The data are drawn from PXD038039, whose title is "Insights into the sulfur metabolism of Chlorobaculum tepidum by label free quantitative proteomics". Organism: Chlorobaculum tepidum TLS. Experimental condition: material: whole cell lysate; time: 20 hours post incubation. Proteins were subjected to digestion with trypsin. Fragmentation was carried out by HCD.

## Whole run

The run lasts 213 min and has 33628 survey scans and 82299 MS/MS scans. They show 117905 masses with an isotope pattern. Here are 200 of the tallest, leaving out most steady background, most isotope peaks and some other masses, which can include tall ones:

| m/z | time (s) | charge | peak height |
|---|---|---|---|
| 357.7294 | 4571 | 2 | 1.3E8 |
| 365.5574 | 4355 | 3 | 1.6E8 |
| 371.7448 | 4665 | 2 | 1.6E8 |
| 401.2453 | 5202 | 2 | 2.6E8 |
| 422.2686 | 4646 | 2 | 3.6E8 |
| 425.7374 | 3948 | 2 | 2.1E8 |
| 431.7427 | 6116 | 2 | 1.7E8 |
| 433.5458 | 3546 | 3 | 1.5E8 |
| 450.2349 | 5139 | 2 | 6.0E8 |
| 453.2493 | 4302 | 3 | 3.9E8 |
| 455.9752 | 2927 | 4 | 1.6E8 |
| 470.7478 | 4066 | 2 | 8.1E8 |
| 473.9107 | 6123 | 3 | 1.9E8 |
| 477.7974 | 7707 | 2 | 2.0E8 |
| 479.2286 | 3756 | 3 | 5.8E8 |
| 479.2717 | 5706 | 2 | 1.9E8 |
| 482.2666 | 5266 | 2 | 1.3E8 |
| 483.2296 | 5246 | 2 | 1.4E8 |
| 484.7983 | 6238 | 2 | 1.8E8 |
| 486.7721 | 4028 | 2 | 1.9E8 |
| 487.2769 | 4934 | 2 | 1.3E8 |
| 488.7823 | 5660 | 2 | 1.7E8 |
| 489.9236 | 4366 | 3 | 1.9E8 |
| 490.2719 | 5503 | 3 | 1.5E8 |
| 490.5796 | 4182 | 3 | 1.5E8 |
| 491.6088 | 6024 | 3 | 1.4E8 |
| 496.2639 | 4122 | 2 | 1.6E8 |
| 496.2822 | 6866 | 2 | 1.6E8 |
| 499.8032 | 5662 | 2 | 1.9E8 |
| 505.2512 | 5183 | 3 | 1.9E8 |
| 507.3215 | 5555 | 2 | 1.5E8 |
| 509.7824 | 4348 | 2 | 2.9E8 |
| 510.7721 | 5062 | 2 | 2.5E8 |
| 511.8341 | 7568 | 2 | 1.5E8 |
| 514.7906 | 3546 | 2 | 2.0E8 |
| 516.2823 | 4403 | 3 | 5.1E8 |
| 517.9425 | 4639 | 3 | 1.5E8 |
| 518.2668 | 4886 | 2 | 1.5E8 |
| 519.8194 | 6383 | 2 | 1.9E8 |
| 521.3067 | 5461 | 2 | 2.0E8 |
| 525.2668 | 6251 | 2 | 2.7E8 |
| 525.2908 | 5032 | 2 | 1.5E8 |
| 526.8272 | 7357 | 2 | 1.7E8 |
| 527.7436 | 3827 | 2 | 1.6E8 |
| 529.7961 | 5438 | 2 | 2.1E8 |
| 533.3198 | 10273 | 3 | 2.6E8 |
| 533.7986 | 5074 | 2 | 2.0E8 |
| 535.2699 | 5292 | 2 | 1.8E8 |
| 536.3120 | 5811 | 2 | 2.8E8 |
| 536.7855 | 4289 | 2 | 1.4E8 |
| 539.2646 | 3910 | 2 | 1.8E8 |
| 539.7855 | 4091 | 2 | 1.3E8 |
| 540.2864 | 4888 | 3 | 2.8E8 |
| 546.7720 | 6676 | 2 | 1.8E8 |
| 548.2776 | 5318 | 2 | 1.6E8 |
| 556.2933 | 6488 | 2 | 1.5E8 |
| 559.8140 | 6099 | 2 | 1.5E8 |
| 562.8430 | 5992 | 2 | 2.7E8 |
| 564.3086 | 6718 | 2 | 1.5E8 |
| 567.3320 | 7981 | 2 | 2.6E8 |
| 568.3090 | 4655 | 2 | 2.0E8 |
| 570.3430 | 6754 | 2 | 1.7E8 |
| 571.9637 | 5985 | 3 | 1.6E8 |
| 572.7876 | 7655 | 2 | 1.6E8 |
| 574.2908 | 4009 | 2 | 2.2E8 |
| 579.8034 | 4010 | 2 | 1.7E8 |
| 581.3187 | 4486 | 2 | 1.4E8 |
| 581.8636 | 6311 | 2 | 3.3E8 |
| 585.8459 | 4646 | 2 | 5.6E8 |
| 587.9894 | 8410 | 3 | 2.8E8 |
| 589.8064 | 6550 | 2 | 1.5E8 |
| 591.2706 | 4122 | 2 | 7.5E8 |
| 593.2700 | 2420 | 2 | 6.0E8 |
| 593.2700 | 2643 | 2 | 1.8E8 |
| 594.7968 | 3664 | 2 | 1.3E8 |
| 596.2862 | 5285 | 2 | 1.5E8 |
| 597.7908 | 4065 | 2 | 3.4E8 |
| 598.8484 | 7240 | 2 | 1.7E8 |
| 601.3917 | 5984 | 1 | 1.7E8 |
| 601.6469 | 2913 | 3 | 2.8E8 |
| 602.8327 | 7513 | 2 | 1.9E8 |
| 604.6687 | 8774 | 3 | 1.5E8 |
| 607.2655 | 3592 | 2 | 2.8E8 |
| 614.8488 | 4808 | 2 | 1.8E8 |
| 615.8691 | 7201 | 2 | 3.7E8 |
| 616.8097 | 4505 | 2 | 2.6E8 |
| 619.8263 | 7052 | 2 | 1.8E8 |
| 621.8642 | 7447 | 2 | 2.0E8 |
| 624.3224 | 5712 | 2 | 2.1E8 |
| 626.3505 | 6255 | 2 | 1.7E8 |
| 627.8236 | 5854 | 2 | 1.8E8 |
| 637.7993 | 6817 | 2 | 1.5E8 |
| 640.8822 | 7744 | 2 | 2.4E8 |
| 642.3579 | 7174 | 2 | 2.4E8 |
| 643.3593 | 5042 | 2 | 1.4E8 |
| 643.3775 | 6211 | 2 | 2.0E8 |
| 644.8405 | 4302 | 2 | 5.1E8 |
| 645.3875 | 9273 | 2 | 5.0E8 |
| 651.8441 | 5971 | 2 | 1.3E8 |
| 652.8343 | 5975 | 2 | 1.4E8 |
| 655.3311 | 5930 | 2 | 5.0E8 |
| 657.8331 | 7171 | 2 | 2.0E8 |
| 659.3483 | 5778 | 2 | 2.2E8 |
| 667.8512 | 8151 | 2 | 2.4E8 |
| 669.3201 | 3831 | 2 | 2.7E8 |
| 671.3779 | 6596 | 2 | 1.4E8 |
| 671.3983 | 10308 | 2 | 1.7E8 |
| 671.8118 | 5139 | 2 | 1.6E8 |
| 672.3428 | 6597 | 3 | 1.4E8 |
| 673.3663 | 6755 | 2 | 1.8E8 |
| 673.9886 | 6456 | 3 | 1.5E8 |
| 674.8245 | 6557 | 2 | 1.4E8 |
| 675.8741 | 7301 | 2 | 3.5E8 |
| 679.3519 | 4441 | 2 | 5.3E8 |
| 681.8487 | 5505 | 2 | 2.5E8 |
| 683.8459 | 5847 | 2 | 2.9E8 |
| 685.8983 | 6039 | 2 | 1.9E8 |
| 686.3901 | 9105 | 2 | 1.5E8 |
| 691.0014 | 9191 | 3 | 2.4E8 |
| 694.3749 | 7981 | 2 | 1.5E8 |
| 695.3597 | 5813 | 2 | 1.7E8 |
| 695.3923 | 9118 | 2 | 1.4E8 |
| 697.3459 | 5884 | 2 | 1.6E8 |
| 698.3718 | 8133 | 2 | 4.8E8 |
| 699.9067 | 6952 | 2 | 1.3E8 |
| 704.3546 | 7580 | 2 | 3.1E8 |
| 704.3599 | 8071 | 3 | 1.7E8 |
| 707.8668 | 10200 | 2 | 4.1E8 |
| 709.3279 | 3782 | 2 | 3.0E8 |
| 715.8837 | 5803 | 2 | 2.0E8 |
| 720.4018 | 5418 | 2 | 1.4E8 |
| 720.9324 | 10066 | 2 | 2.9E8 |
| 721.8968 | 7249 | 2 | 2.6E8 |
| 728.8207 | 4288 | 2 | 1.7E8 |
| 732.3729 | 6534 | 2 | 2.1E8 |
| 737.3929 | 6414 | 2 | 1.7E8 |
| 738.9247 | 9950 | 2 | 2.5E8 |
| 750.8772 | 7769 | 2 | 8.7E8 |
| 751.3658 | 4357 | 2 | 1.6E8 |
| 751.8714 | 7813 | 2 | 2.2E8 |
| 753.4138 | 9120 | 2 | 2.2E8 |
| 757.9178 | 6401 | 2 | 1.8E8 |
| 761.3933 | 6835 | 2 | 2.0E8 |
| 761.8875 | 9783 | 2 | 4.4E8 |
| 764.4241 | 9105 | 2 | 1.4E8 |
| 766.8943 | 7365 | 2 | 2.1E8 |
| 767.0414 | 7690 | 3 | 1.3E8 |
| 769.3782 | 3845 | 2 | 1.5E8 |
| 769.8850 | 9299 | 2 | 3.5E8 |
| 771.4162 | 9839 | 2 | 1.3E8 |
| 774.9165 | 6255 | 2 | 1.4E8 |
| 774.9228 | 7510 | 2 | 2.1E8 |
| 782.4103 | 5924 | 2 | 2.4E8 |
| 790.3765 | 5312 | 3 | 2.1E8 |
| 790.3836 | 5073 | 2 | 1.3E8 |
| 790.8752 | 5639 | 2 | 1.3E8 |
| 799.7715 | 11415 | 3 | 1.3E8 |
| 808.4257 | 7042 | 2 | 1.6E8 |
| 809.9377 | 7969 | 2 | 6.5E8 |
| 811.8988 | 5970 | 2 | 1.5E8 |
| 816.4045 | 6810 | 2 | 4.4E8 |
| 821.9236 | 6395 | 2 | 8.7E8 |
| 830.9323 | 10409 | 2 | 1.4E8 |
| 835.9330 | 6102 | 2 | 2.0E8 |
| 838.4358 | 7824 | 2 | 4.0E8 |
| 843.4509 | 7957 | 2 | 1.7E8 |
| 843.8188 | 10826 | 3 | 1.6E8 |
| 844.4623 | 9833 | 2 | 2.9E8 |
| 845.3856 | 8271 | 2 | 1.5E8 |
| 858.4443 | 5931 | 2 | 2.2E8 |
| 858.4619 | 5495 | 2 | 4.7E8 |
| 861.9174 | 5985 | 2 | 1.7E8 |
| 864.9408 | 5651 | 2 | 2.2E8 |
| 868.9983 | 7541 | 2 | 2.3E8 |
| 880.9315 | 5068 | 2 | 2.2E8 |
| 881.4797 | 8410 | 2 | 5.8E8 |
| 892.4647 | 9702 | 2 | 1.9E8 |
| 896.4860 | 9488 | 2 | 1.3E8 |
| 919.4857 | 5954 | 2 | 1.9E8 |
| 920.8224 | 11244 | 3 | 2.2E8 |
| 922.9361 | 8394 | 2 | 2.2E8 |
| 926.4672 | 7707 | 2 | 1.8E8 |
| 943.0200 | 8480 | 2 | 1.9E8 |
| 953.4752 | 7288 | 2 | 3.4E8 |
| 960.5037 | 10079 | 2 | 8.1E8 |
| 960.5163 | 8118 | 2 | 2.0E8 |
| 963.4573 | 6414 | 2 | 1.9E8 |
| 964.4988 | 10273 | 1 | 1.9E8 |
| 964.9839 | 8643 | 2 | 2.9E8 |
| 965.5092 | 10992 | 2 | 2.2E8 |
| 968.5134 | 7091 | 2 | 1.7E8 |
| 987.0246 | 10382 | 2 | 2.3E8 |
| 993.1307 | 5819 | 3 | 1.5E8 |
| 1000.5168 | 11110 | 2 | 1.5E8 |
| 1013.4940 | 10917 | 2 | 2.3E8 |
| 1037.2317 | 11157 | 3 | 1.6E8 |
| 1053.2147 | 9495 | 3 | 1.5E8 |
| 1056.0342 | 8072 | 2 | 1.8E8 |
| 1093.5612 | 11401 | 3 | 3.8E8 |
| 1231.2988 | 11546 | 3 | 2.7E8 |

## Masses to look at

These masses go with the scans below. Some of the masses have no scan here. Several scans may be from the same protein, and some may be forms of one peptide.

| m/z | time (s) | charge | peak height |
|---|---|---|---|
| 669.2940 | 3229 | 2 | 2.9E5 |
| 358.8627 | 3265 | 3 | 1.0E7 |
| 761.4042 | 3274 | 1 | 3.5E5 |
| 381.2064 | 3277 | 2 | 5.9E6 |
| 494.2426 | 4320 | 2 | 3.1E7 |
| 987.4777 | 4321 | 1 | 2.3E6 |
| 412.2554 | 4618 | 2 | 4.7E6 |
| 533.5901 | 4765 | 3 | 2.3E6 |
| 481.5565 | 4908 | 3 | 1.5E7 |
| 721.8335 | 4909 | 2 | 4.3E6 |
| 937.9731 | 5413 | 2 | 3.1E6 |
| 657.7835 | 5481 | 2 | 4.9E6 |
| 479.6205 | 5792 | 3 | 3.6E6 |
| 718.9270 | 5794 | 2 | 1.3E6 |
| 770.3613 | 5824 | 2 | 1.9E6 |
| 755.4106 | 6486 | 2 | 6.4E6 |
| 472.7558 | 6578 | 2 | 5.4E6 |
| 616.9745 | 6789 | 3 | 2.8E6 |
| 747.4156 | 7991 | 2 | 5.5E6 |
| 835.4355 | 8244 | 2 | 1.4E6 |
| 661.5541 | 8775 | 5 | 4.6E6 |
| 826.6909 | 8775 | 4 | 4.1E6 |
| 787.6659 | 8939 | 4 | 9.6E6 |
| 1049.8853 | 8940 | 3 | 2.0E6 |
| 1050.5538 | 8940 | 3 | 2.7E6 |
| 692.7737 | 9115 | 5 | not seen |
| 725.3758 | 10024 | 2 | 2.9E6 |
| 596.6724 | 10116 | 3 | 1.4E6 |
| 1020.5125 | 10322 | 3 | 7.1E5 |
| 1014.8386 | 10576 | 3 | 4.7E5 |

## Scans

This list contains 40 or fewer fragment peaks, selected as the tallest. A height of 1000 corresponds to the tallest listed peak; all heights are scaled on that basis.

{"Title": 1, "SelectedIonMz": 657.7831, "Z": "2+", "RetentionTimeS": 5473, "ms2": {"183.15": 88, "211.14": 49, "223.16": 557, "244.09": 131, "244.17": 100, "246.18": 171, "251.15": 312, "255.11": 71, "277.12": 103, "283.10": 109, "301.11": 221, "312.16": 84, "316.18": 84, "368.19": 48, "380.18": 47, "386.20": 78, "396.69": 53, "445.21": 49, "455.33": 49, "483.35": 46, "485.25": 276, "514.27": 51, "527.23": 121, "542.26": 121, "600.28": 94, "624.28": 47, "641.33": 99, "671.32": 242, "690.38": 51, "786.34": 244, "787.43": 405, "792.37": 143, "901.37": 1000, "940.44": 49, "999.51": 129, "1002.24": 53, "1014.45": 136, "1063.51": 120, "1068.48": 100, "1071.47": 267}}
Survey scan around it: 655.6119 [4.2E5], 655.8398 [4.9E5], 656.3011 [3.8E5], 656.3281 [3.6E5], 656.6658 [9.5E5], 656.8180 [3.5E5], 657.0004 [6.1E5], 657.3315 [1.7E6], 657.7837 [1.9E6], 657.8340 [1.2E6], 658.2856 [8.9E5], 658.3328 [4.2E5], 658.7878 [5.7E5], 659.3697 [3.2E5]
Interpretation: GDAGIDDADYFR
Match confidence: 99%
From: NADH dehydrogenase I, 23 kDa subunit (ndhI, Q8KEB8)
Ions assigned:
244.09 → b3+
283.10 → b4-H2O+
301.11 → b4+
485.25 → y3+
600.28 → y4+
671.32 → y5+
786.34 → y6+
901.37 → y7+
1014.45 → y8+
1071.47 → y9+
Likely co-fragmented peptide: HIM[Oxidation]EPPAFEVK (2+), giving y2+ 246.18, b2+ 251.15, b4+ 527.23, b5+ 624.28, y6+ 690.38, y7+ 787.43, b7+ 792.37, y9+ 1063.51, b9+ 1068.48

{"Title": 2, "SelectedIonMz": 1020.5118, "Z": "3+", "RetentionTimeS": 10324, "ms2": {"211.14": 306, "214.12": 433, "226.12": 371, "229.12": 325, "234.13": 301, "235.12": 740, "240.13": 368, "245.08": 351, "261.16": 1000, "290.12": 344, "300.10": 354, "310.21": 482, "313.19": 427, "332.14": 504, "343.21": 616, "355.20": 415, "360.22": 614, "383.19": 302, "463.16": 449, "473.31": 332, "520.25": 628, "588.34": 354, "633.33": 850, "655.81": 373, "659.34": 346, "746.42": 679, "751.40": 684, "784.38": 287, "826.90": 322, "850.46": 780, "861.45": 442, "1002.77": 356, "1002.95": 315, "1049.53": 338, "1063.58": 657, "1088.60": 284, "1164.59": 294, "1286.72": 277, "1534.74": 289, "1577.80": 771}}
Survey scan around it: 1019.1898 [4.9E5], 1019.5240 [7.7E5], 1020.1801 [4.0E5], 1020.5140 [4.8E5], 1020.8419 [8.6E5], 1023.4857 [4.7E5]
Interpretation: HPDAVLLDTSNM[Oxidation]TIDEQVNVVYDLVNK at M+1
Match confidence: 98%
From: Cytidylate kinase (cmk, Q8KFN6)
Ions assigned:
214.12 → int. VN
229.12 → int. LD
235.12 → b2+
245.08 → int. DE
261.16 → y2+
313.19 → int. VNV
332.14 → b3-H2O+
360.22 → y3+
383.19 → int. PDAV
473.31 → y4+
520.25 → b5+
588.34 → y5+
633.33 → b6+
655.81 → b12++
746.42 → b7+
751.40 → y6+
850.46 → y7+
861.45 → b8+
1049.53 → b10+
1063.58 → y9+

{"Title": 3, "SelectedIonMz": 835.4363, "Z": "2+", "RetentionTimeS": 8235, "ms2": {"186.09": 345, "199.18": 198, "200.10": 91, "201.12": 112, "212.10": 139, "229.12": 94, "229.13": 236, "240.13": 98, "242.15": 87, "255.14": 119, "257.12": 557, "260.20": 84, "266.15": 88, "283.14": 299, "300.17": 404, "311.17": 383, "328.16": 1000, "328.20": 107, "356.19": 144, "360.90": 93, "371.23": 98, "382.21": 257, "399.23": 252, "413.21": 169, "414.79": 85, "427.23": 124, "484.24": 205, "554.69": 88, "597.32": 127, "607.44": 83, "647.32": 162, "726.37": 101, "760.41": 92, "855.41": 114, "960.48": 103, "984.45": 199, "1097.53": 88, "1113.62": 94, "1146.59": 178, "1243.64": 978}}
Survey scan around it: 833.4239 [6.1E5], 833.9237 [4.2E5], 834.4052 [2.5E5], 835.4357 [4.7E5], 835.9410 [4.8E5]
Interpretation: AGGAAVPSVEALEEEIK
Match confidence: 99%
From: Cytidylate kinase (cmk, Q8KFN6)
Ions assigned:
186.09 → b3+
200.10 → int. GAA
201.12 → int. VE-CO
229.12 → int. VE
229.13 → a4+
242.15 → int. AAV
257.12 → b4+
260.20 → y2+
300.17 → a5+
328.16 → b5+
371.23 → y3-H2O+
399.23 → a6+
413.21 → int. PSVE
427.23 → b6+
484.24 → int. PSVEA
597.32 → int. PSVEAL
647.32 → y5+
760.41 → y6+
960.48 → y8+
1146.59 → y10+
1243.64 → y11+

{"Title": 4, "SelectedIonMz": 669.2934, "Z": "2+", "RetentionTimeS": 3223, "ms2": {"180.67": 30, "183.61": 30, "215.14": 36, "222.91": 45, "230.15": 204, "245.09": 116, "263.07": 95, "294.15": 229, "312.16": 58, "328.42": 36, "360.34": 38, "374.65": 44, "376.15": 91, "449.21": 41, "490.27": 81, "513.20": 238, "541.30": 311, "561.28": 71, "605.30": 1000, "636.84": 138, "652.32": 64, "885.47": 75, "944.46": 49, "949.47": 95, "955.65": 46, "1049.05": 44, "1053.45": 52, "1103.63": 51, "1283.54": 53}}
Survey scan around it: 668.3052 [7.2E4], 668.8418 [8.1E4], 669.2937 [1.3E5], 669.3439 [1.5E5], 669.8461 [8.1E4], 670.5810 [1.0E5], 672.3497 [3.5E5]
Interpretation: not identified

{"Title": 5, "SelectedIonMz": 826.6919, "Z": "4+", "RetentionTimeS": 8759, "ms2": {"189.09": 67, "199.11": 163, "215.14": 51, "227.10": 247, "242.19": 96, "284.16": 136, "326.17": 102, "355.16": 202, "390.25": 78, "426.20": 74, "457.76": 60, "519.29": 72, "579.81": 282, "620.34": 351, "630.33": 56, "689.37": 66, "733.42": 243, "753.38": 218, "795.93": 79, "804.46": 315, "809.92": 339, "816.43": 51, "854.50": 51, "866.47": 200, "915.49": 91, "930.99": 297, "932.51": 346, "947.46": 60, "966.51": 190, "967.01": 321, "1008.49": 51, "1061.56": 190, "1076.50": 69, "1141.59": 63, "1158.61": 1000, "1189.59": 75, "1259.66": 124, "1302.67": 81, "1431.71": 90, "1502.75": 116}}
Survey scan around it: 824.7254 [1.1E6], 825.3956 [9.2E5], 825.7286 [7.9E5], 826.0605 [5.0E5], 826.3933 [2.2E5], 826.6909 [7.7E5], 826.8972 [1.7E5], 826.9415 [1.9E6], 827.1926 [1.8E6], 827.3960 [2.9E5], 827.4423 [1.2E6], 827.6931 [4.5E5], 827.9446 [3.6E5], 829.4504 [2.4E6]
Interpretation: TSIKPEVVVGNHDELLEALTPEQAITESKR
Match confidence: 99%
From: Iron-sulfur cluster-binding protein, gltD family (CT2247, Q8KAB6)
Ions assigned:
189.09 → b2+
199.11 → int. TP
215.14 → int. LT
227.10 → int. PE
242.19 → int. IK
284.16 → b3-H2O+
326.17 → int. PEV
355.16 → int. PEQ
390.25 → y3+
426.20 → int. PEQA
457.76 → y8-H2O++
519.29 → y4+
579.81 → y10++
620.34 → y5+
630.33 → y11++
733.42 → y6+
753.38 → b14++
804.46 → y7+
809.92 → b15++
854.50 → b8+
866.47 → b16++
915.49 → y8-NH3+
930.99 → b17++
932.51 → y8+
966.51 → b18++
967.01 → b18++ isotope
1061.56 → y9+
1141.59 → y10-NH3+
1158.61 → y10+
1259.66 → y11+

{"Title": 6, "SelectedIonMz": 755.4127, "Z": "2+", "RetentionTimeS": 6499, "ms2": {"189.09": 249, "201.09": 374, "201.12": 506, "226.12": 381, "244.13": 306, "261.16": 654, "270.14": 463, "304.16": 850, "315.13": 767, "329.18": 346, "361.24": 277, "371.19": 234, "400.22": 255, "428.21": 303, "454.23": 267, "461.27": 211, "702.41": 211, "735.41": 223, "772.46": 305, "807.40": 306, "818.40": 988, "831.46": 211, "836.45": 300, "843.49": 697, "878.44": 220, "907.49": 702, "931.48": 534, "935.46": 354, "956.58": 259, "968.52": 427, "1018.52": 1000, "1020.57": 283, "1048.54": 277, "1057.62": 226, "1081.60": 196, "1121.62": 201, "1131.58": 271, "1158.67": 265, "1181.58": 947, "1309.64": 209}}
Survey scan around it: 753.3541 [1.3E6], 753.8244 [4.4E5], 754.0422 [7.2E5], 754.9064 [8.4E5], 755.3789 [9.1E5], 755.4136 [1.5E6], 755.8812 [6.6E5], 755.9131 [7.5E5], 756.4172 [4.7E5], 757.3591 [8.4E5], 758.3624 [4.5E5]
Interpretation: TSVTTIATGM[Oxidation]GITLK
Match confidence: 99%
From: NADH dehydrogenase I, 23 kDa subunit (ndhI, Q8KEB8)
Ions assigned:
189.09 → b2+
270.14 → b3-H2O+
361.24 → y3+
371.19 → b4-H2O+
735.41 → y7+
772.46 → y8-CH4SO+
836.45 → y8+
843.49 → y9-CH4SO+
907.49 → y9+
956.58 → y10-CH4SO+
1020.57 → y10+
1057.62 → y11-CH4SO+
1121.62 → y11+
1131.58 → b12-H2O+
1158.67 → y12-CH4SO+
Likely co-fragmented peptide: SIQYSISQAIDER (2+), giving b2+ 201.12, y2+ 304.16, b3+ 329.18, y7+ 818.40, y8+ 931.48, y9+ 1018.52, y10+ 1181.58, y11+ 1309.64

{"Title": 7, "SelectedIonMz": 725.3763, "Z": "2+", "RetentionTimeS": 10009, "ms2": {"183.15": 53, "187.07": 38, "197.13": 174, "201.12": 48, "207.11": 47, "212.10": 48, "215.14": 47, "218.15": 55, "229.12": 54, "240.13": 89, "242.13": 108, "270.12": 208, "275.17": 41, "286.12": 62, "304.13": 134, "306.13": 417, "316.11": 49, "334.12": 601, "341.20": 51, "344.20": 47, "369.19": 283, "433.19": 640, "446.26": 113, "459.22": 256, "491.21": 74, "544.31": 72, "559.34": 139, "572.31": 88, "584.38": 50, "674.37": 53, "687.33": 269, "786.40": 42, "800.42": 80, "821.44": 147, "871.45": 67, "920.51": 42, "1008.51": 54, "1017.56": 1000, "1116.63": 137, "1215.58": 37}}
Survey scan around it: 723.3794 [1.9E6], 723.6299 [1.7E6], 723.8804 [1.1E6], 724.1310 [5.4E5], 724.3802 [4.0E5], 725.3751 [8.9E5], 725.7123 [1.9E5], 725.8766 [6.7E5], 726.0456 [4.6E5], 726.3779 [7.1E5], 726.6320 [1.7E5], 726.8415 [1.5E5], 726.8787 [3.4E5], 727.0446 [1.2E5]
Interpretation: M[Oxidation]WVPVFDIDLAK
Match confidence: 99%
From: NADH dehydrogenase I, 23 kDa subunit (ndhI, Q8KEB8)
Ions assigned:
197.13 → int. VP
201.12 → y2-NH3+
218.15 → y2+
229.12 → int. DI
270.12 → b2-CH4SO+
306.13 → a2+
316.11 → b2-H2O+
334.12 → b2+
344.20 → int. PVF
369.19 → b3-CH4SO+
433.19 → b3+
446.26 → y4+
459.22 → int. PVFD
491.21 → int. FDID
559.34 → y5+
572.31 → int. PVFDI
674.37 → y6+
687.33 → int. PVFDID
821.44 → y7+
920.51 → y8+
1017.56 → y9+
1116.63 → y10+

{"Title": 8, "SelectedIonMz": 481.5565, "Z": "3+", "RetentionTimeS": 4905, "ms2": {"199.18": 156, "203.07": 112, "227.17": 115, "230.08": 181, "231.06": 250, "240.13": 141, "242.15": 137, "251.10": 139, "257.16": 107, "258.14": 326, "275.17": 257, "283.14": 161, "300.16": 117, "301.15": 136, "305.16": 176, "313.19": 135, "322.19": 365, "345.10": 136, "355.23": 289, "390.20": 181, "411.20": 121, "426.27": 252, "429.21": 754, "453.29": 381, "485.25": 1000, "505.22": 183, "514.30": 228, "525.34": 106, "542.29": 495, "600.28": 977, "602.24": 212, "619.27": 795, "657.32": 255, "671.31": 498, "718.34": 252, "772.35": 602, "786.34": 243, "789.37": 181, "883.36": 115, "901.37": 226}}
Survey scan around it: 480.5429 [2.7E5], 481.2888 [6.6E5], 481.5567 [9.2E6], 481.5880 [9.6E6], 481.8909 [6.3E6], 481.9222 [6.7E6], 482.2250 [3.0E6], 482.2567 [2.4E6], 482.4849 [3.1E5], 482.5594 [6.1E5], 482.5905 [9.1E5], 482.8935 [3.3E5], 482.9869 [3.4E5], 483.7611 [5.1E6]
Compared with scan 1, the neutral mass is about 128.10 Da heavier. The peaks in common include scan 1's y3+, y4+, y5+, y6+ and y7+. Moved by the same mass: scan 1's b4+ to 429.21 (b5+ here).
Interpretation: KGDAGIDDADYFR
Match confidence: 99%
From: NADH dehydrogenase I, 23 kDa subunit (ndhI, Q8KEB8)
Ions assigned:
203.07 → int. DD-CO
231.06 → int. DD
242.15 → int. AGI
283.14 → b3-H2O+
301.15 → b3+
305.16 → y2-NH3+
322.19 → y2+
411.20 → b5-H2O+
429.21 → b5+
485.25 → y3+
514.30 → a6+
542.29 → b6+
600.28 → y4+
657.32 → b7+
671.31 → y5+
772.35 → b8+
786.34 → y6+
883.36 → y7-H2O+
901.37 → y7+

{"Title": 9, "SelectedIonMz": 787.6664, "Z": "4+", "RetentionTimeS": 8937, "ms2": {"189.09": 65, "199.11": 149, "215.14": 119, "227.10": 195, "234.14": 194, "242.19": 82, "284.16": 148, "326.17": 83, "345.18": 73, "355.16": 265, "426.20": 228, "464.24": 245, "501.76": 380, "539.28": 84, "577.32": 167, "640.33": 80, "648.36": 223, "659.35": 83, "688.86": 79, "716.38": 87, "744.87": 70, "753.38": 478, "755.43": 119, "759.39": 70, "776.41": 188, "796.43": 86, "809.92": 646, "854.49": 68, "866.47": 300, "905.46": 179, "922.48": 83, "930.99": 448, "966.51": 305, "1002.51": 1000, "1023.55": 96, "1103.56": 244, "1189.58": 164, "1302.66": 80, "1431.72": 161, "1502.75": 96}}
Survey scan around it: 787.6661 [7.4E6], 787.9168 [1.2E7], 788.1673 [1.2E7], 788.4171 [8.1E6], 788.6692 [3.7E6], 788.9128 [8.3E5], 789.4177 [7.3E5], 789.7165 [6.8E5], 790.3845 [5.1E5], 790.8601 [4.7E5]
Relative to scan 5, this peptide measures about 156.10 Da lighter. Shared peaks include scan 5's b2+, b8+, b14++, b15++, b16++, b17++ and b18++. Shifted by that mass: scan 5's y3+ to 234.14 (y2+ here), y5+ to 464.24 (y4+ here), y6+ to 577.32 (y5+ here), y7+ to 648.36 (y6+ here), y8+ to 776.41 (y7+ here).
Interpretation: TSIKPEVVVGNHDELLEALTPEQAITESK
Match confidence: 99%
From: Iron-sulfur cluster-binding protein, gltD family (CT2247, Q8KAB6)
Ions assigned:
189.09 → b2+
199.11 → int. TP
215.14 → int. LT
227.10 → int. PE
234.14 → y2+
242.19 → int. IK
284.16 → b3-H2O+
326.17 → int. PEV
345.18 → y3-H2O+
355.16 → int. PEQ
426.20 → int. PEQA
464.24 → y4+
501.76 → y9++
539.28 → int. PEQAI
577.32 → y5+
640.33 → int. PEQAIT
648.36 → y6+
688.86 → b13++
744.87 → b14-NH3++
753.38 → b14++
755.43 → b7+
759.39 → y7-NH3+
776.41 → y7+
809.92 → b15++
854.49 → b8+
866.47 → b16++
905.46 → y8+
922.48 → b17-NH3++
930.99 → b17++
966.51 → b18++
1002.51 → y9+
1103.56 → y10+
1302.66 → y24-NH3++

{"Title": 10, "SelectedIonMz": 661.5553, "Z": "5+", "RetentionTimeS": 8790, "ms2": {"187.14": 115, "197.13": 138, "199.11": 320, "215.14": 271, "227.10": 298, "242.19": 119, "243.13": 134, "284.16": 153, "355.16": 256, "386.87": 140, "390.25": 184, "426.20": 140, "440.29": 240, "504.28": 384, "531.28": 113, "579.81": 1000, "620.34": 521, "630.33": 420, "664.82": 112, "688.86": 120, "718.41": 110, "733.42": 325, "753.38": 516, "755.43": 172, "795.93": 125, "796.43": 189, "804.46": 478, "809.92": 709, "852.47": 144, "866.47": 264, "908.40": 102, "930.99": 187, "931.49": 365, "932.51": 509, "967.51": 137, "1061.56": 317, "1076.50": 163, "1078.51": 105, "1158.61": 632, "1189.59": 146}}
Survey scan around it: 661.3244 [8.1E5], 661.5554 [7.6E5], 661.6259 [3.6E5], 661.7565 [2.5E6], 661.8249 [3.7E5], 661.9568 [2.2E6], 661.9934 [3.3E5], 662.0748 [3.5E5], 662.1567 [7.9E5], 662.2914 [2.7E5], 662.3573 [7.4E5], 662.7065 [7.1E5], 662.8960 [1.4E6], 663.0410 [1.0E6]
Same neutral mass as scan 5, at another charge. The peaks in common include that scan's y5+, y6+, y7+, y8+, y9+, y10+, y10++ and y11++.
Interpretation: TSIKPEVVVGNHDELLEALTPEQAITESKR
Match confidence: 90%
From: Iron-sulfur cluster-binding protein, gltD family (CT2247, Q8KAB6)
Ions assigned:
187.14 → int. LT-CO
197.13 → int. LT-H2O
199.11 → int. TP
215.14 → int. LT
227.10 → int. PE
242.19 → int. IK
243.13 → int. EL
284.16 → b3-H2O+
355.16 → int. PEQ
386.87 → y10+++
390.25 → y3+
426.20 → int. PEQA
531.28 → y9++
579.81 → y10++
620.34 → y5+
630.33 → y11++
688.86 → b13++
733.42 → y6+
753.38 → b14++
755.43 → b7+
804.46 → y7+
809.92 → b15++
866.47 → b16++
930.99 → b17++
931.49 → b17++ isotope
932.51 → y8+
1061.56 → y9+
1158.61 → y10+

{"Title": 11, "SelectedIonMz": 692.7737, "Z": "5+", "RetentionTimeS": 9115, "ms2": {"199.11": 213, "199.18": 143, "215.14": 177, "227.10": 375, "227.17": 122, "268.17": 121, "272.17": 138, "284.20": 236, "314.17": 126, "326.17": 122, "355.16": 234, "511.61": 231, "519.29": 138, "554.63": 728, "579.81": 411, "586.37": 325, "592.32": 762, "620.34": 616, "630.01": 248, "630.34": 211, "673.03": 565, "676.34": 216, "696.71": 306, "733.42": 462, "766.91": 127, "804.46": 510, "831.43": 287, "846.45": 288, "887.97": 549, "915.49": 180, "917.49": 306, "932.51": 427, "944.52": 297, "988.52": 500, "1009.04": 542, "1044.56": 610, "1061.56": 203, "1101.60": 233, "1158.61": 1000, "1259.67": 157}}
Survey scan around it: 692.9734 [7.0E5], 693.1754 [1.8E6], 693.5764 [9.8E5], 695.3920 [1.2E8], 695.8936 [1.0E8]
Relative to scan 10, the neutral mass is about 156.09 Da heavier. The peaks in common include scan 10's y5+, y6+, y7+, y8+, y9+, y10+ and y10++. Moved by the same mass, divided by the ion's charge: that scan's b13++ to 766.91 (b14++ here), b14++ to 831.43 (b15++ here), b15++ to 887.97 (b16++ here), b16++ to 944.52 (b17++ here), b17++ to 1009.04 (b18++ here).
Interpretation: RTSIKPEVVVGNHDELLEALTPEQAITESKR
Match confidence: 99%
From: Iron-sulfur cluster-binding protein, gltD family (CT2247, Q8KAB6)
Ions assigned:
199.11 → int. TP
199.18 → int. LL-CO
215.14 → int. LT
227.10 → int. PE
227.17 → int. LL
314.17 → int. LEA
326.17 → int. PEV
355.16 → int. PEQ
511.61 → b14+++
519.29 → y4+
554.63 → b15+++
579.81 → y10++
586.37 → b5+
592.32 → b16+++
620.34 → y5+
630.01 → b17+++
673.03 → b18+++
696.71 → b19+++
733.42 → y6+
766.91 → b14++
804.46 → y7+
831.43 → b15++
887.97 → b16++
915.49 → y8-NH3+
932.51 → y8+
944.52 → b17++
1009.04 → b18++
1044.56 → b19++
1061.56 → y9+
1158.61 → y10+
1259.67 → y11+
Likely co-fragmented peptide: AVLIAAGLGAFEPR (2+), giving y2+ 272.17, b3+ 284.20, y6+ 676.34, y8+ 846.45, y9+ 917.49, y10+ 988.52, y11+ 1101.60

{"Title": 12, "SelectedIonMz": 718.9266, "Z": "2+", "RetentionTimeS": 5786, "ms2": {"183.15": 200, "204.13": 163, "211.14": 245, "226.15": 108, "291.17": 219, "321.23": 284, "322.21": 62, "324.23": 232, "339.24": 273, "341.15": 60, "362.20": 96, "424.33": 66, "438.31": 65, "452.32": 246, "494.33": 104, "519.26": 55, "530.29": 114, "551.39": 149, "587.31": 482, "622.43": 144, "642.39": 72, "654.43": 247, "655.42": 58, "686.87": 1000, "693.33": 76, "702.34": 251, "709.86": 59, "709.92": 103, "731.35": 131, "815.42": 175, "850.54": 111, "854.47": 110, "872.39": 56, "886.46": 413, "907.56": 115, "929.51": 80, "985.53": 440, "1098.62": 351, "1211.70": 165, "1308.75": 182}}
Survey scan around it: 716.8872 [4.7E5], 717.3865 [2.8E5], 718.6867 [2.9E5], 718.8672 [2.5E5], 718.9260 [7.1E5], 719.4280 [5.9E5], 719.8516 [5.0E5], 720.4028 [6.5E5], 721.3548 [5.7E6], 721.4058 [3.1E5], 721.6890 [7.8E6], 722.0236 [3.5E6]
Interpretation: KPIIVAIDGPAASGK
Match confidence: 99%
From: Cytidylate kinase (cmk, Q8KFN6)
Ions assigned:
183.15 → int. PI-CO
204.13 → y2+
211.14 → int. PI
226.15 → b2+
291.17 → y3+
321.23 → b3-H2O+
322.21 → b3-NH3+
324.23 → int. PII
339.24 → b3+
341.15 → int. DGPA
362.20 → y4+
424.33 → a4+
452.32 → b4+
494.33 → int. PIIVA
530.29 → y6+
551.39 → b5+
587.31 → y7+
622.43 → b6+
702.34 → y8+
709.92 → precursor-H2O++
815.42 → y9+
850.54 → b8+
886.46 → y10+
907.56 → b9+
985.53 → y11+
1098.62 → y12+
1211.70 → y13+
1308.75 → y14+

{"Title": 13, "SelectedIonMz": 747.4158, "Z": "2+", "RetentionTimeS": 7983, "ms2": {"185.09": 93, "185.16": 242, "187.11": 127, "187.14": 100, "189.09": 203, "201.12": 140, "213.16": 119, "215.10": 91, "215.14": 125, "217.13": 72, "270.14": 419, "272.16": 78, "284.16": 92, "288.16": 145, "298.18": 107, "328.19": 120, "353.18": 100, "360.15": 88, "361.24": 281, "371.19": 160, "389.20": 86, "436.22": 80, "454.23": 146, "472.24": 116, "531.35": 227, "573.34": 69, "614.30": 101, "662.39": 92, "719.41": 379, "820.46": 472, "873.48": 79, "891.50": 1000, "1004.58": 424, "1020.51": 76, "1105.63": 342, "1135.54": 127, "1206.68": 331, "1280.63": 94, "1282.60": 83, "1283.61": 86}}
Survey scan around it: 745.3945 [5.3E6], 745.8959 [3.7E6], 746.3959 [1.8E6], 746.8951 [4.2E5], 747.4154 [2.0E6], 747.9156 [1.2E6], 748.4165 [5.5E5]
Compared with scan 6, the neutral mass is about 15.99 Da lighter. The peaks in common include scan 6's b2+ and y3+. Shifted by that mass: that scan's y7+ to 719.41, y8+ to 820.46, y9+ to 891.50, y10+ to 1004.58, y11+ to 1105.63.
Interpretation: TSVTTIATGMGITLK
Match confidence: 99%
From: NADH dehydrogenase I, 23 kDa subunit (ndhI, Q8KEB8)
Ions assigned:
187.11 → int. SV
187.14 → int. TI-CO
189.09 → b2+
201.12 → int. VT
215.14 → int. TI
270.14 → b3-H2O+
272.16 → int. GIT
288.16 → b3+
361.24 → y3+
371.19 → b4-H2O+
389.20 → b4+
472.24 → b5-H2O+
531.35 → y5+
662.39 → y6+
719.41 → y7+
820.46 → y8+
873.48 → y9-H2O+
891.50 → y9+
1004.58 → y10+
1020.51 → b11+
1105.63 → y11+
1206.68 → y12+

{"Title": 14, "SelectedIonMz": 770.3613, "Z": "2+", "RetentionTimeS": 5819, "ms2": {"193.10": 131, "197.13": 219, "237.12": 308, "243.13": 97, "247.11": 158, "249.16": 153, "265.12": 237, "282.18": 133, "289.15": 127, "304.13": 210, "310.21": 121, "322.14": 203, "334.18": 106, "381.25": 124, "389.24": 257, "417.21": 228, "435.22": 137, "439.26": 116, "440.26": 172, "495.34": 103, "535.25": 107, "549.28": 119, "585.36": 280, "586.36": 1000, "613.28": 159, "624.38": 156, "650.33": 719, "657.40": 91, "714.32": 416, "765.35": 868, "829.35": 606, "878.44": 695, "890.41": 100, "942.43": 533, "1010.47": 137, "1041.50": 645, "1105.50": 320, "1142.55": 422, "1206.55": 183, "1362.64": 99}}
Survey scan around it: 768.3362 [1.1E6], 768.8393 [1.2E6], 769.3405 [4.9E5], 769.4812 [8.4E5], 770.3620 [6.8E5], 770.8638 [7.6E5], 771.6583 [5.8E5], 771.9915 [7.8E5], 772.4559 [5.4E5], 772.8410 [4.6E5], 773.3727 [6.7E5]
Interpretation: LGYTYIDTGAM[Oxidation]YR
Match confidence: 99%
From: Cytidylate kinase (cmk, Q8KFN6)
Ions assigned:
304.13 → int. GYT-H2O
322.14 → int. GYT
334.18 → b3+
417.21 → b4-H2O+
435.22 → b4+
549.28 → y5-CH4SO+
613.28 → y5+
650.33 → y6-CH4SO+
714.32 → y6+
765.35 → y7-CH4SO+
829.35 → y7+
878.44 → y8-CH4SO+
942.43 → y8+
1041.50 → y9-CH4SO+
1105.50 → y9+
1142.55 → y10-CH4SO+
1206.55 → y10+
1362.64 → y12-CH4SO+

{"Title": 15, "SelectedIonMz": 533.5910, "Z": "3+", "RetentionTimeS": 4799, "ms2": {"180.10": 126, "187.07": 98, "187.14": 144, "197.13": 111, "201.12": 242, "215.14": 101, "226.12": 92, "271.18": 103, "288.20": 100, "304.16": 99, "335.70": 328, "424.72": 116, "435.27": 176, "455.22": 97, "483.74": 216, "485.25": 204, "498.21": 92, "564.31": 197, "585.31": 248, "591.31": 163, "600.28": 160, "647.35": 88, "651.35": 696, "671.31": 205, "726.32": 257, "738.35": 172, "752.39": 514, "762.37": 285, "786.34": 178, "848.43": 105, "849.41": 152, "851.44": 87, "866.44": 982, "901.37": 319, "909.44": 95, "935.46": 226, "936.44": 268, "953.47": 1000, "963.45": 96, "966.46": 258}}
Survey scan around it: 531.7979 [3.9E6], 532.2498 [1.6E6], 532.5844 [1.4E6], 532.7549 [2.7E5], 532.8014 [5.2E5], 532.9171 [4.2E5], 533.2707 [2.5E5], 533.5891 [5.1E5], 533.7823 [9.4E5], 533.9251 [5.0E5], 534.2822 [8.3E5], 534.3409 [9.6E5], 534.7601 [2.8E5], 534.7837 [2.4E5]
Against scan 8, this peptide measures about 156.10 Da heavier. The peaks in common include that scan's y3+, y4+, y5+, y6+ and y7+. Shifted by that mass: scan 8's b5+ to 585.31 (b6+ here).
Interpretation: RKGDAGIDDADYFR
Match confidence: 90%
From: NADH dehydrogenase I, 23 kDa subunit (ndhI, Q8KEB8)
Ions assigned:
485.25 → y3+
585.31 → b6+
600.28 → y4+
671.31 → y5+
786.34 → y6+
901.37 → y7+

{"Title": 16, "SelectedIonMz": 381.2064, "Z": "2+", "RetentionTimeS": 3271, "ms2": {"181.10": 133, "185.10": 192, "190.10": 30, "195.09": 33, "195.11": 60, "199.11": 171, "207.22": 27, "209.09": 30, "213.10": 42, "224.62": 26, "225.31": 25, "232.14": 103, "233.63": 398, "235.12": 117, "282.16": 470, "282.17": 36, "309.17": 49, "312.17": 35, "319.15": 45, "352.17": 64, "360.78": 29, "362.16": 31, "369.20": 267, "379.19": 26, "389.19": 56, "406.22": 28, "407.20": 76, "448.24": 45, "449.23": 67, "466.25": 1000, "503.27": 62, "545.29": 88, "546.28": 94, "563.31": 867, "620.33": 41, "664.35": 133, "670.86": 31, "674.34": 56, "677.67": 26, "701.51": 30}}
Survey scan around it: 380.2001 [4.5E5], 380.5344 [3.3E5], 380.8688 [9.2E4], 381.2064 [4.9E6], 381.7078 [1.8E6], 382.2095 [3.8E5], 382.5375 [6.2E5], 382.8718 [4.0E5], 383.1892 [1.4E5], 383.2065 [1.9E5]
Interpretation: PTPPHGR
Match confidence: 99%
From: NADH dehydrogenase I, 23 kDa subunit (ndhI, Q8KEB8)
Ions assigned:
181.10 → b2-H2O+
195.09 → int. HG
195.11 → int. PP
199.11 → b2+
232.14 → y2+
233.63 → y4++
235.12 → int. PH
282.16 → y5++
352.17 → y3-NH3+
369.20 → y3+
389.19 → int. PPHG
448.24 → y4-H2O+
449.23 → y4-NH3+
466.25 → y4+
546.28 → y5-NH3+
563.31 → y5+
664.35 → y6+

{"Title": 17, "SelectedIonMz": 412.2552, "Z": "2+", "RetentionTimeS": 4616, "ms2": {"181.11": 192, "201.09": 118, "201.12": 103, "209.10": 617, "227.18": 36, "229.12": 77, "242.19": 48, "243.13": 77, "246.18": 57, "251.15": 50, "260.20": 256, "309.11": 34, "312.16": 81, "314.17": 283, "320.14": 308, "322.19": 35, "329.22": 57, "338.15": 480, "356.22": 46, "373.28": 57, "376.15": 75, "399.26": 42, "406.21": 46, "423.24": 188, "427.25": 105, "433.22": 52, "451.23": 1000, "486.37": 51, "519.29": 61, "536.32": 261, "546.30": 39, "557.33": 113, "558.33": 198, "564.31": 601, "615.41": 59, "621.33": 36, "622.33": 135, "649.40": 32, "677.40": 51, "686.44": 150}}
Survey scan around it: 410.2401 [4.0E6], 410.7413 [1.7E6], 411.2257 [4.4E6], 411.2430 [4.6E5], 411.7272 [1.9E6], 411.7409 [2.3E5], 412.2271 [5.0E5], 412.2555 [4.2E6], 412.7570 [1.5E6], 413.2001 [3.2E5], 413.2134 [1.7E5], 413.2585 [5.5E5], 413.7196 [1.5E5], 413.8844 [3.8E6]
Interpretation: HAELLLK
Match confidence: 99%
From: Cytidylate kinase (cmk, Q8KFN6)
Ions assigned:
181.11 → a2+
201.09 → int. AE
209.10 → b2+
227.18 → int. LL
242.19 → y2-H2O+
243.13 → int. EL
260.20 → y2+
314.17 → int. AEL
320.14 → b3-H2O+
338.15 → b3+
356.22 → int. ELL
373.28 → y3+
423.24 → a4+
427.25 → int. AELL
433.22 → b4-H2O+
451.23 → b4+
486.37 → y4+
536.32 → a5+
546.30 → b5-H2O+
564.31 → b5+
615.41 → y5+
649.40 → a6+
677.40 → b6+
686.44 → y6+

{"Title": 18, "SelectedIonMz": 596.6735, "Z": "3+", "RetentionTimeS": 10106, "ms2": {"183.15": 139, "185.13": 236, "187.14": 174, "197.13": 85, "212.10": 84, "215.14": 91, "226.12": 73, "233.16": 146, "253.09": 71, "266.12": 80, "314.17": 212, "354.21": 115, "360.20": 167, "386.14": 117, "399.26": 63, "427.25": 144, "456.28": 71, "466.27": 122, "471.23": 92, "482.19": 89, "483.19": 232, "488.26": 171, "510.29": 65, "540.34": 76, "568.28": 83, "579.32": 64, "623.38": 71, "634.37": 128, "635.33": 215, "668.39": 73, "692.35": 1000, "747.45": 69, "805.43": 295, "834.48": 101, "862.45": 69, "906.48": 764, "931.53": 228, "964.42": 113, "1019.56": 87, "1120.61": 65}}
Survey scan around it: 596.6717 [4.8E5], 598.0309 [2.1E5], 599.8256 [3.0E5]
Interpretation: IAELLQTITIGFQGQR
Match confidence: 99%
From: Cytidylate kinase (cmk, Q8KFN6)
Ions assigned:
185.13 → b2+
187.14 → int. TI-CO
197.13 → int. TI-H2O
215.14 → int. TI
314.17 → b3+
360.20 → y3+
399.26 → a4+
427.25 → b4+
456.28 → int. LLQT
471.23 → y4-NH3+
488.26 → y4+
540.34 → b5+
635.33 → y5+
668.39 → b6+
692.35 → y6+
805.43 → y7+
906.48 → y8+
1019.56 → y9+
1120.61 → y10+
Likely co-fragmented peptide: LFPSIFQLAR (2+), giving y5+ 634.37, y6+ 747.45, y7+ 834.48, y8+ 931.53

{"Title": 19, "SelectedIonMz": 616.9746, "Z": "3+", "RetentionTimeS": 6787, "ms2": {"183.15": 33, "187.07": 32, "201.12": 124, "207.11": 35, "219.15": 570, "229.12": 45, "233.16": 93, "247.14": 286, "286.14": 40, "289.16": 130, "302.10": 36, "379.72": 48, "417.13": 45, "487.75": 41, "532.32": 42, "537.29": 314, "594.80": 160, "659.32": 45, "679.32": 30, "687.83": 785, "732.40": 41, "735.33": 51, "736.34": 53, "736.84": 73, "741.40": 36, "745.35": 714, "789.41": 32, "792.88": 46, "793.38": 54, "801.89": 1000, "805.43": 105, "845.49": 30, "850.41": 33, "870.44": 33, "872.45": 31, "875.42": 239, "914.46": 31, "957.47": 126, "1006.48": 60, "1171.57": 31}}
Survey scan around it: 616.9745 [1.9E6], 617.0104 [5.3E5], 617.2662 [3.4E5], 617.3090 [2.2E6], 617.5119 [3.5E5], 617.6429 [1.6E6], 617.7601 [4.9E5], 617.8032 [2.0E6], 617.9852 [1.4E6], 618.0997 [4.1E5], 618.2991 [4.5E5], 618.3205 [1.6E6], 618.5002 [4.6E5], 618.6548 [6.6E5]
Interpretation: VFLDGEDVSEAIRENR
Match confidence: 99%
From: Cytidylate kinase (cmk, Q8KFN6)
Ions assigned:
187.07 → int. GE
201.12 → int. LD-CO
219.15 → a2+
229.12 → int. LD
247.14 → b2+
286.14 → int. LDG
289.16 → y2+
302.10 → int. DGE
379.72 → y6++
417.13 → int. DGED
487.75 → y8++
537.29 → y9++
594.80 → y10++
659.32 → y11++
679.32 → y12-NH3++
687.83 → y12++
736.34 → y13-H2O++
736.84 → y13-NH3++
741.40 → y6-NH3+
745.35 → y13++
792.88 → y14-H2O++
793.38 → y14-NH3++
801.89 → y14++
870.44 → y7-NH3+
875.42 → b8+
957.47 → y8-NH3+
1171.57 → y10-NH3+

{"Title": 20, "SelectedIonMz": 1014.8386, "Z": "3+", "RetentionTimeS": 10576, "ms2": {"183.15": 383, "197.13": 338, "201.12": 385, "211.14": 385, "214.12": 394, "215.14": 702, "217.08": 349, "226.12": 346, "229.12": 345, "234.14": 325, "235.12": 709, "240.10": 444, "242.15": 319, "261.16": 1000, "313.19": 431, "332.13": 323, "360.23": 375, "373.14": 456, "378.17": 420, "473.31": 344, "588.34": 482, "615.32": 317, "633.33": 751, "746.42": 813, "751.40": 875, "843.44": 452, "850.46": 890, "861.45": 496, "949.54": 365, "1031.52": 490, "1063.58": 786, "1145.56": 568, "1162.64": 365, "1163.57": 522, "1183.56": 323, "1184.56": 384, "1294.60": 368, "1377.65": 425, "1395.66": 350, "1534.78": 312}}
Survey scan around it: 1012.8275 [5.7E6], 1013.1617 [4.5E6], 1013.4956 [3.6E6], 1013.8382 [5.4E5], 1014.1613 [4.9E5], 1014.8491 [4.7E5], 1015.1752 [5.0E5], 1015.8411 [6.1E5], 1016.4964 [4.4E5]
Interpretation: HPDAVLLDTSNMTIDEQVNVVYDLVNK
Match confidence: 99%
From: Cytidylate kinase (cmk, Q8KFN6)
Ions assigned:
197.13 → int. TI-H2O
201.12 → int. LD-CO
214.12 → int. VN
215.14 → int. TI
217.08 → int. DT
229.12 → int. LD
235.12 → b2+
261.16 → y2+
313.19 → int. VNV
332.13 → b3-H2O+
360.23 → y3+
373.14 → int. DEQ
378.17 → int. VYD
473.31 → y4+
588.34 → y5+
615.32 → b6-H2O+
633.33 → b6+
746.42 → b7+
751.40 → y6+
843.44 → b8-H2O+
850.46 → y7+
861.45 → b8+
949.54 → y8+
1031.52 → b10-H2O+
1063.58 → y9+
1145.56 → b11-H2O+
1162.64 → y10+
1163.57 → b11+
1294.60 → b12+
1377.65 → b13-H2O+
1395.66 → b13+
1534.78 → y13+

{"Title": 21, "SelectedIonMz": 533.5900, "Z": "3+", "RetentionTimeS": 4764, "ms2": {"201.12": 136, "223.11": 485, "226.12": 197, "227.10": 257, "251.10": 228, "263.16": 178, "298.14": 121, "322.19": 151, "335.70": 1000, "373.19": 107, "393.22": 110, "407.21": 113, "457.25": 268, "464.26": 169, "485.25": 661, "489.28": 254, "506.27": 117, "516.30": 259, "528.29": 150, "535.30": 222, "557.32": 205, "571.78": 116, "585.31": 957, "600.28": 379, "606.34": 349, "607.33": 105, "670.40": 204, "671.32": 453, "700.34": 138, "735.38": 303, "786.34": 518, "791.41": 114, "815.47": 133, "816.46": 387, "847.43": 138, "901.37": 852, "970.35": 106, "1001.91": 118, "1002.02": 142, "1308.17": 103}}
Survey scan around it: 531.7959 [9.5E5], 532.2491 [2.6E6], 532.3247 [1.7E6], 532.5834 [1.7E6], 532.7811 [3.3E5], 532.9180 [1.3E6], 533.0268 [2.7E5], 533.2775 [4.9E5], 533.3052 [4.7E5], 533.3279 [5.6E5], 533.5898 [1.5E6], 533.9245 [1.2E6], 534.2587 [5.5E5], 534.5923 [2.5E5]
The same precursor as scan 15. The peaks in common include scan 15's b6+, y3+, y4+, y5+, y6+ and y7+.
Interpretation: RKGDAGIDDADYFR
Match confidence: 99%
From: NADH dehydrogenase I, 23 kDa subunit (ndhI, Q8KEB8)
Ions assigned:
322.19 → y2+
407.21 → b8++
457.25 → b4+
485.25 → y3+
528.29 → b5+
557.32 → a6+
585.31 → b6+
600.28 → y4+
671.32 → y5+
786.34 → y6+
901.37 → y7+

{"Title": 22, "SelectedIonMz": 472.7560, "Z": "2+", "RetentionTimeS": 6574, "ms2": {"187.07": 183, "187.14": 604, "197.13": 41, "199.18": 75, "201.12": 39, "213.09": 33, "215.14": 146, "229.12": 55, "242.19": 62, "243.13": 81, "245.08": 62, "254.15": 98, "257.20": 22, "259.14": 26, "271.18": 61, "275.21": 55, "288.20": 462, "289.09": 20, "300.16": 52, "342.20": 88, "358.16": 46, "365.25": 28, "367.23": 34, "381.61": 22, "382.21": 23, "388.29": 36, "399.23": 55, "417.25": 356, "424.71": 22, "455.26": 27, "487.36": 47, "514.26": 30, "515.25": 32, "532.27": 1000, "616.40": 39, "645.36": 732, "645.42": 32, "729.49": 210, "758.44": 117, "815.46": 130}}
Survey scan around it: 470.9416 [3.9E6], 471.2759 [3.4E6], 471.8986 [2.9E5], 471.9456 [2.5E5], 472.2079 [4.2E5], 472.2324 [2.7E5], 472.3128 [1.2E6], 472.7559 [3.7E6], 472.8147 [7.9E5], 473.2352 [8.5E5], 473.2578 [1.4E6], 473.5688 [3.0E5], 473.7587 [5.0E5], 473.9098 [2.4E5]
Interpretation: EGLLDEIR
Match confidence: 99%
From: Cytidylate kinase (cmk, Q8KFN6)
Ions assigned:
187.07 → b2+
201.12 → int. LD-CO
215.14 → int. EI-CO
229.12 → int. LD
243.13 → int. EI
245.08 → int. DE
271.18 → y2-NH3+
288.20 → y2+
300.16 → b3+
342.20 → int. LLD
358.16 → int. LDE
399.23 → y3-H2O+
417.25 → y3+
514.26 → y4-H2O+
515.25 → y4-NH3+
532.27 → y4+
645.36 → y5+
758.44 → y6+
815.46 → y7+

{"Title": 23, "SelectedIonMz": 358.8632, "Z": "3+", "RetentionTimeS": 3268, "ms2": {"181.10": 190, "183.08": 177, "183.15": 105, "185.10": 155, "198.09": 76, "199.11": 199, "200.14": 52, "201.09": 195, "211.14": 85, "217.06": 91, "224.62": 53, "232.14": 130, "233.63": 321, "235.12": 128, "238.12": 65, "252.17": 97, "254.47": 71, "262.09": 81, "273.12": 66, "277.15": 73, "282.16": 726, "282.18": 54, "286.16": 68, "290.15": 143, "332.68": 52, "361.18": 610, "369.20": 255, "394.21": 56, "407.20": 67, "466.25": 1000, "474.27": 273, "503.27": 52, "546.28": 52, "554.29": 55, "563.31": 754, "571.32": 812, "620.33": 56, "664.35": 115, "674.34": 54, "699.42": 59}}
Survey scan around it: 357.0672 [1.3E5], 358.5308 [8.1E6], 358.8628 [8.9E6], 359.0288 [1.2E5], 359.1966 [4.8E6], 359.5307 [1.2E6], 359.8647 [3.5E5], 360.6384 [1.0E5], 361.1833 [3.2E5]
Compared with scan 16, this peptide measures about 313.17 Da heavier. The peaks in common include scan 16's y2+, y3+, y4+, y4++, y5+, y5++ and y6+.
Interpretation: EAIPTPPHGR
Match confidence: 90%
From: NADH dehydrogenase I, 23 kDa subunit (ndhI, Q8KEB8)
Ions assigned:
181.10 → int. PT-H2O
183.08 → b2-H2O+
183.15 → int. IP-CO
185.10 → y3++
199.11 → int. PT
201.09 → b2+
211.14 → int. IP
232.14 → y2+
233.63 → y4++
235.12 → int. PH
254.47 → y7+++
282.16 → y5++
282.18 → int. AIP
332.68 → y6++
369.20 → y3+
466.25 → y4+
546.28 → y5-NH3+
563.31 → y5+
664.35 → y6+
Likely co-fragmented peptide: M[Oxidation]NLKPLADR (3+), giving b2+ 262.09, y2+ 290.15, y3+ 361.18, y4+ 474.27, y5+ 571.32, y6+ 699.42

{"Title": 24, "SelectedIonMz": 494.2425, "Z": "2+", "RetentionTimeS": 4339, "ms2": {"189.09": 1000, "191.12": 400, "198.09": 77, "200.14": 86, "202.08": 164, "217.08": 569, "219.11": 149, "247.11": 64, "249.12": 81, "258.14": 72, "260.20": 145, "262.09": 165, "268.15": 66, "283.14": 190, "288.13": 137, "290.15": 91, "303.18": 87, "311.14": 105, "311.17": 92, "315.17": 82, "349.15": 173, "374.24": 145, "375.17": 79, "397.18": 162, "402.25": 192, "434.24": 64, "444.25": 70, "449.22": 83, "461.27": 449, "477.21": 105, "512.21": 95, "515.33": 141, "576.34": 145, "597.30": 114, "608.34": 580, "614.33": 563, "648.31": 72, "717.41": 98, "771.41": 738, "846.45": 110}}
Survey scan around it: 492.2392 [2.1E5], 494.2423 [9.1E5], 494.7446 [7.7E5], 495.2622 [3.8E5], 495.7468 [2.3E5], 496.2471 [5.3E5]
Interpretation: SEYFSNIK
Match confidence: 99%
From: NADH dehydrogenase I, 23 kDa subunit (ndhI, Q8KEB8)
Ions assigned:
189.09 → a2+
202.08 → int. SN
217.08 → b2+
260.20 → y2+
283.14 → int. YF-CO
311.14 → int. YF
315.17 → int. SNI
349.15 → int. FSN
374.24 → y3+
444.25 → y4-NH3+
461.27 → y4+
512.21 → int. YFSN
608.34 → y5+
771.41 → y6+

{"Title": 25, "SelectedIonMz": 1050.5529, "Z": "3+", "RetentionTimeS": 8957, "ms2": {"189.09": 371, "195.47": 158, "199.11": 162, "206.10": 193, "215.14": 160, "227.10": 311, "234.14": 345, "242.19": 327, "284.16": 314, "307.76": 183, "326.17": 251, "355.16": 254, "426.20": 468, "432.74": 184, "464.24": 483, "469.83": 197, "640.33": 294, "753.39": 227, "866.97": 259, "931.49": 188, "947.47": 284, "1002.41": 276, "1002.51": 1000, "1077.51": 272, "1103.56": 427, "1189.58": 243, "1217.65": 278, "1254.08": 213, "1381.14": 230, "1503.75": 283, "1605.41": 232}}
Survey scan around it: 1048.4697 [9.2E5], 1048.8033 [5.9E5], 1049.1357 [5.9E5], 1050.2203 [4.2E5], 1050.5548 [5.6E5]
Interpretation: TSIKPEVVVGNHDELLEALTPEQAITESK at M+2
Match confidence: 50%
Close rivals: TSIKPEVVVGN[Deamidated]HDELLEALTPEQAITESK at M+1 (confidence 10%)
The extra dalton could be deamidation or an isotope peak.
From: Iron-sulfur cluster-binding protein, gltD family (CT2247, Q8KAB6), if the peptide is right
Ions assigned, taking the likeliest candidate:
189.09 → b2+
234.14 → y2+
284.16 → b3-H2O+
326.17 → int. PEV
355.16 → int. PEQ
426.20 → int. PEQA
464.24 → y4+
640.33 → int. PEQAIT
753.39 → b14++
1002.51 → y9+
1103.56 → y10+

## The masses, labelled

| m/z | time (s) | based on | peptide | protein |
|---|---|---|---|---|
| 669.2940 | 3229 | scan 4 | no label | - |
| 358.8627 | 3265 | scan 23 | EAIPTPPHGR | ndhI |
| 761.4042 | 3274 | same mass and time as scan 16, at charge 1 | PTPPHGR | ndhI |
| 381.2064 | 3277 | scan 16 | PTPPHGR | ndhI |
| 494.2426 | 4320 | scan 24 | SEYFSNIK | ndhI |
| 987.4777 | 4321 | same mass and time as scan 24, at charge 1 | SEYFSNIK | ndhI |
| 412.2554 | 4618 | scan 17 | HAELLLK | cmk |
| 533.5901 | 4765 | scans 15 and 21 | RKGDAGIDDADYFR | ndhI |
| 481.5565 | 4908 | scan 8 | KGDAGIDDADYFR | ndhI |
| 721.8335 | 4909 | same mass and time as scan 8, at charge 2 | KGDAGIDDADYFR | ndhI |
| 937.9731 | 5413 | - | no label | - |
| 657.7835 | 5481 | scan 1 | GDAGIDDADYFR | ndhI |
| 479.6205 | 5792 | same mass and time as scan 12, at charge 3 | KPIIVAIDGPAASGK | cmk |
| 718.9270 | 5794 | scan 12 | KPIIVAIDGPAASGK | cmk |
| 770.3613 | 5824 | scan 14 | LGYTYIDTGAM[Oxidation]YR | cmk |
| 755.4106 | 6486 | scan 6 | TSVTTIATGM[Oxidation]GITLK | ndhI |
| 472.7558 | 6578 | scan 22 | EGLLDEIR | cmk |
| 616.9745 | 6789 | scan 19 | VFLDGEDVSEAIRENR | cmk |
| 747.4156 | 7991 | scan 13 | TSVTTIATGMGITLK | ndhI |
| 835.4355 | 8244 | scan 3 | AGGAAVPSVEALEEEIK | cmk |
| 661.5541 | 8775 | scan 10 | TSIKPEVVVGNHDELLEALTPEQAITESKR | Iron-sulfur cluster-binding protein, gltD family (Q8KAB6) |
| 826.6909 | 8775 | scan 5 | TSIKPEVVVGNHDELLEALTPEQAITESKR | Iron-sulfur cluster-binding protein, gltD family (Q8KAB6) |
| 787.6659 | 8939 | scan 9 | TSIKPEVVVGNHDELLEALTPEQAITESK | Iron-sulfur cluster-binding protein, gltD family (Q8KAB6) |
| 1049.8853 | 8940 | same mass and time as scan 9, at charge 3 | TSIKPEVVVGNHDELLEALTPEQAITESK | Iron-sulfur cluster-binding protein, gltD family (Q8KAB6) |
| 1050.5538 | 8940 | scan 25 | TSIKPEVVVGNHDELLEALTPEQAITESK at M+2 (uncertain) | Iron-sulfur cluster-binding protein, gltD family (Q8KAB6), if the peptide is right |
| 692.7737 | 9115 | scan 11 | RTSIKPEVVVGNHDELLEALTPEQAITESKR | Iron-sulfur cluster-binding protein, gltD family (Q8KAB6) |
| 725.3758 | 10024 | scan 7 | M[Oxidation]WVPVFDIDLAK | ndhI |
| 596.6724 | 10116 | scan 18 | IAELLQTITIGFQGQR | cmk |
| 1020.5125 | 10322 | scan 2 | HPDAVLLDTSNM[Oxidation]TIDEQVNVVYDLVNK at M+1 | cmk |
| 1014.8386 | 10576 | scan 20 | HPDAVLLDTSNMTIDEQVNVVYDLVNK | cmk |

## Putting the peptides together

- Scans 1, 6, 7, 8, 13, 15, 16, 21, 23 and 24: 8 peptides of NADH dehydrogenase I, 23 kDa subunit (ndhI, Q8KEB8). These scans cover residues 2-24, 32-45, 58-67 and 118-129 of its 216 residues.
- Scans 2, 3, 12, 14, 17, 18, 19, 20 and 22: 8 peptides of Cytidylate kinase (cmk, Q8KFN6). These scans cover residues 8-22, 33-45, 54-61, 67-98, 162-185 and 202-228 of its 235 residues.
- Scans 5, 9, 10 and 11: 3 peptides of Iron-sulfur cluster-binding protein, gltD family (CT2247, Q8KAB6). These scans cover residues 483-513 of its 577 residues. Scan 25 may belong here too.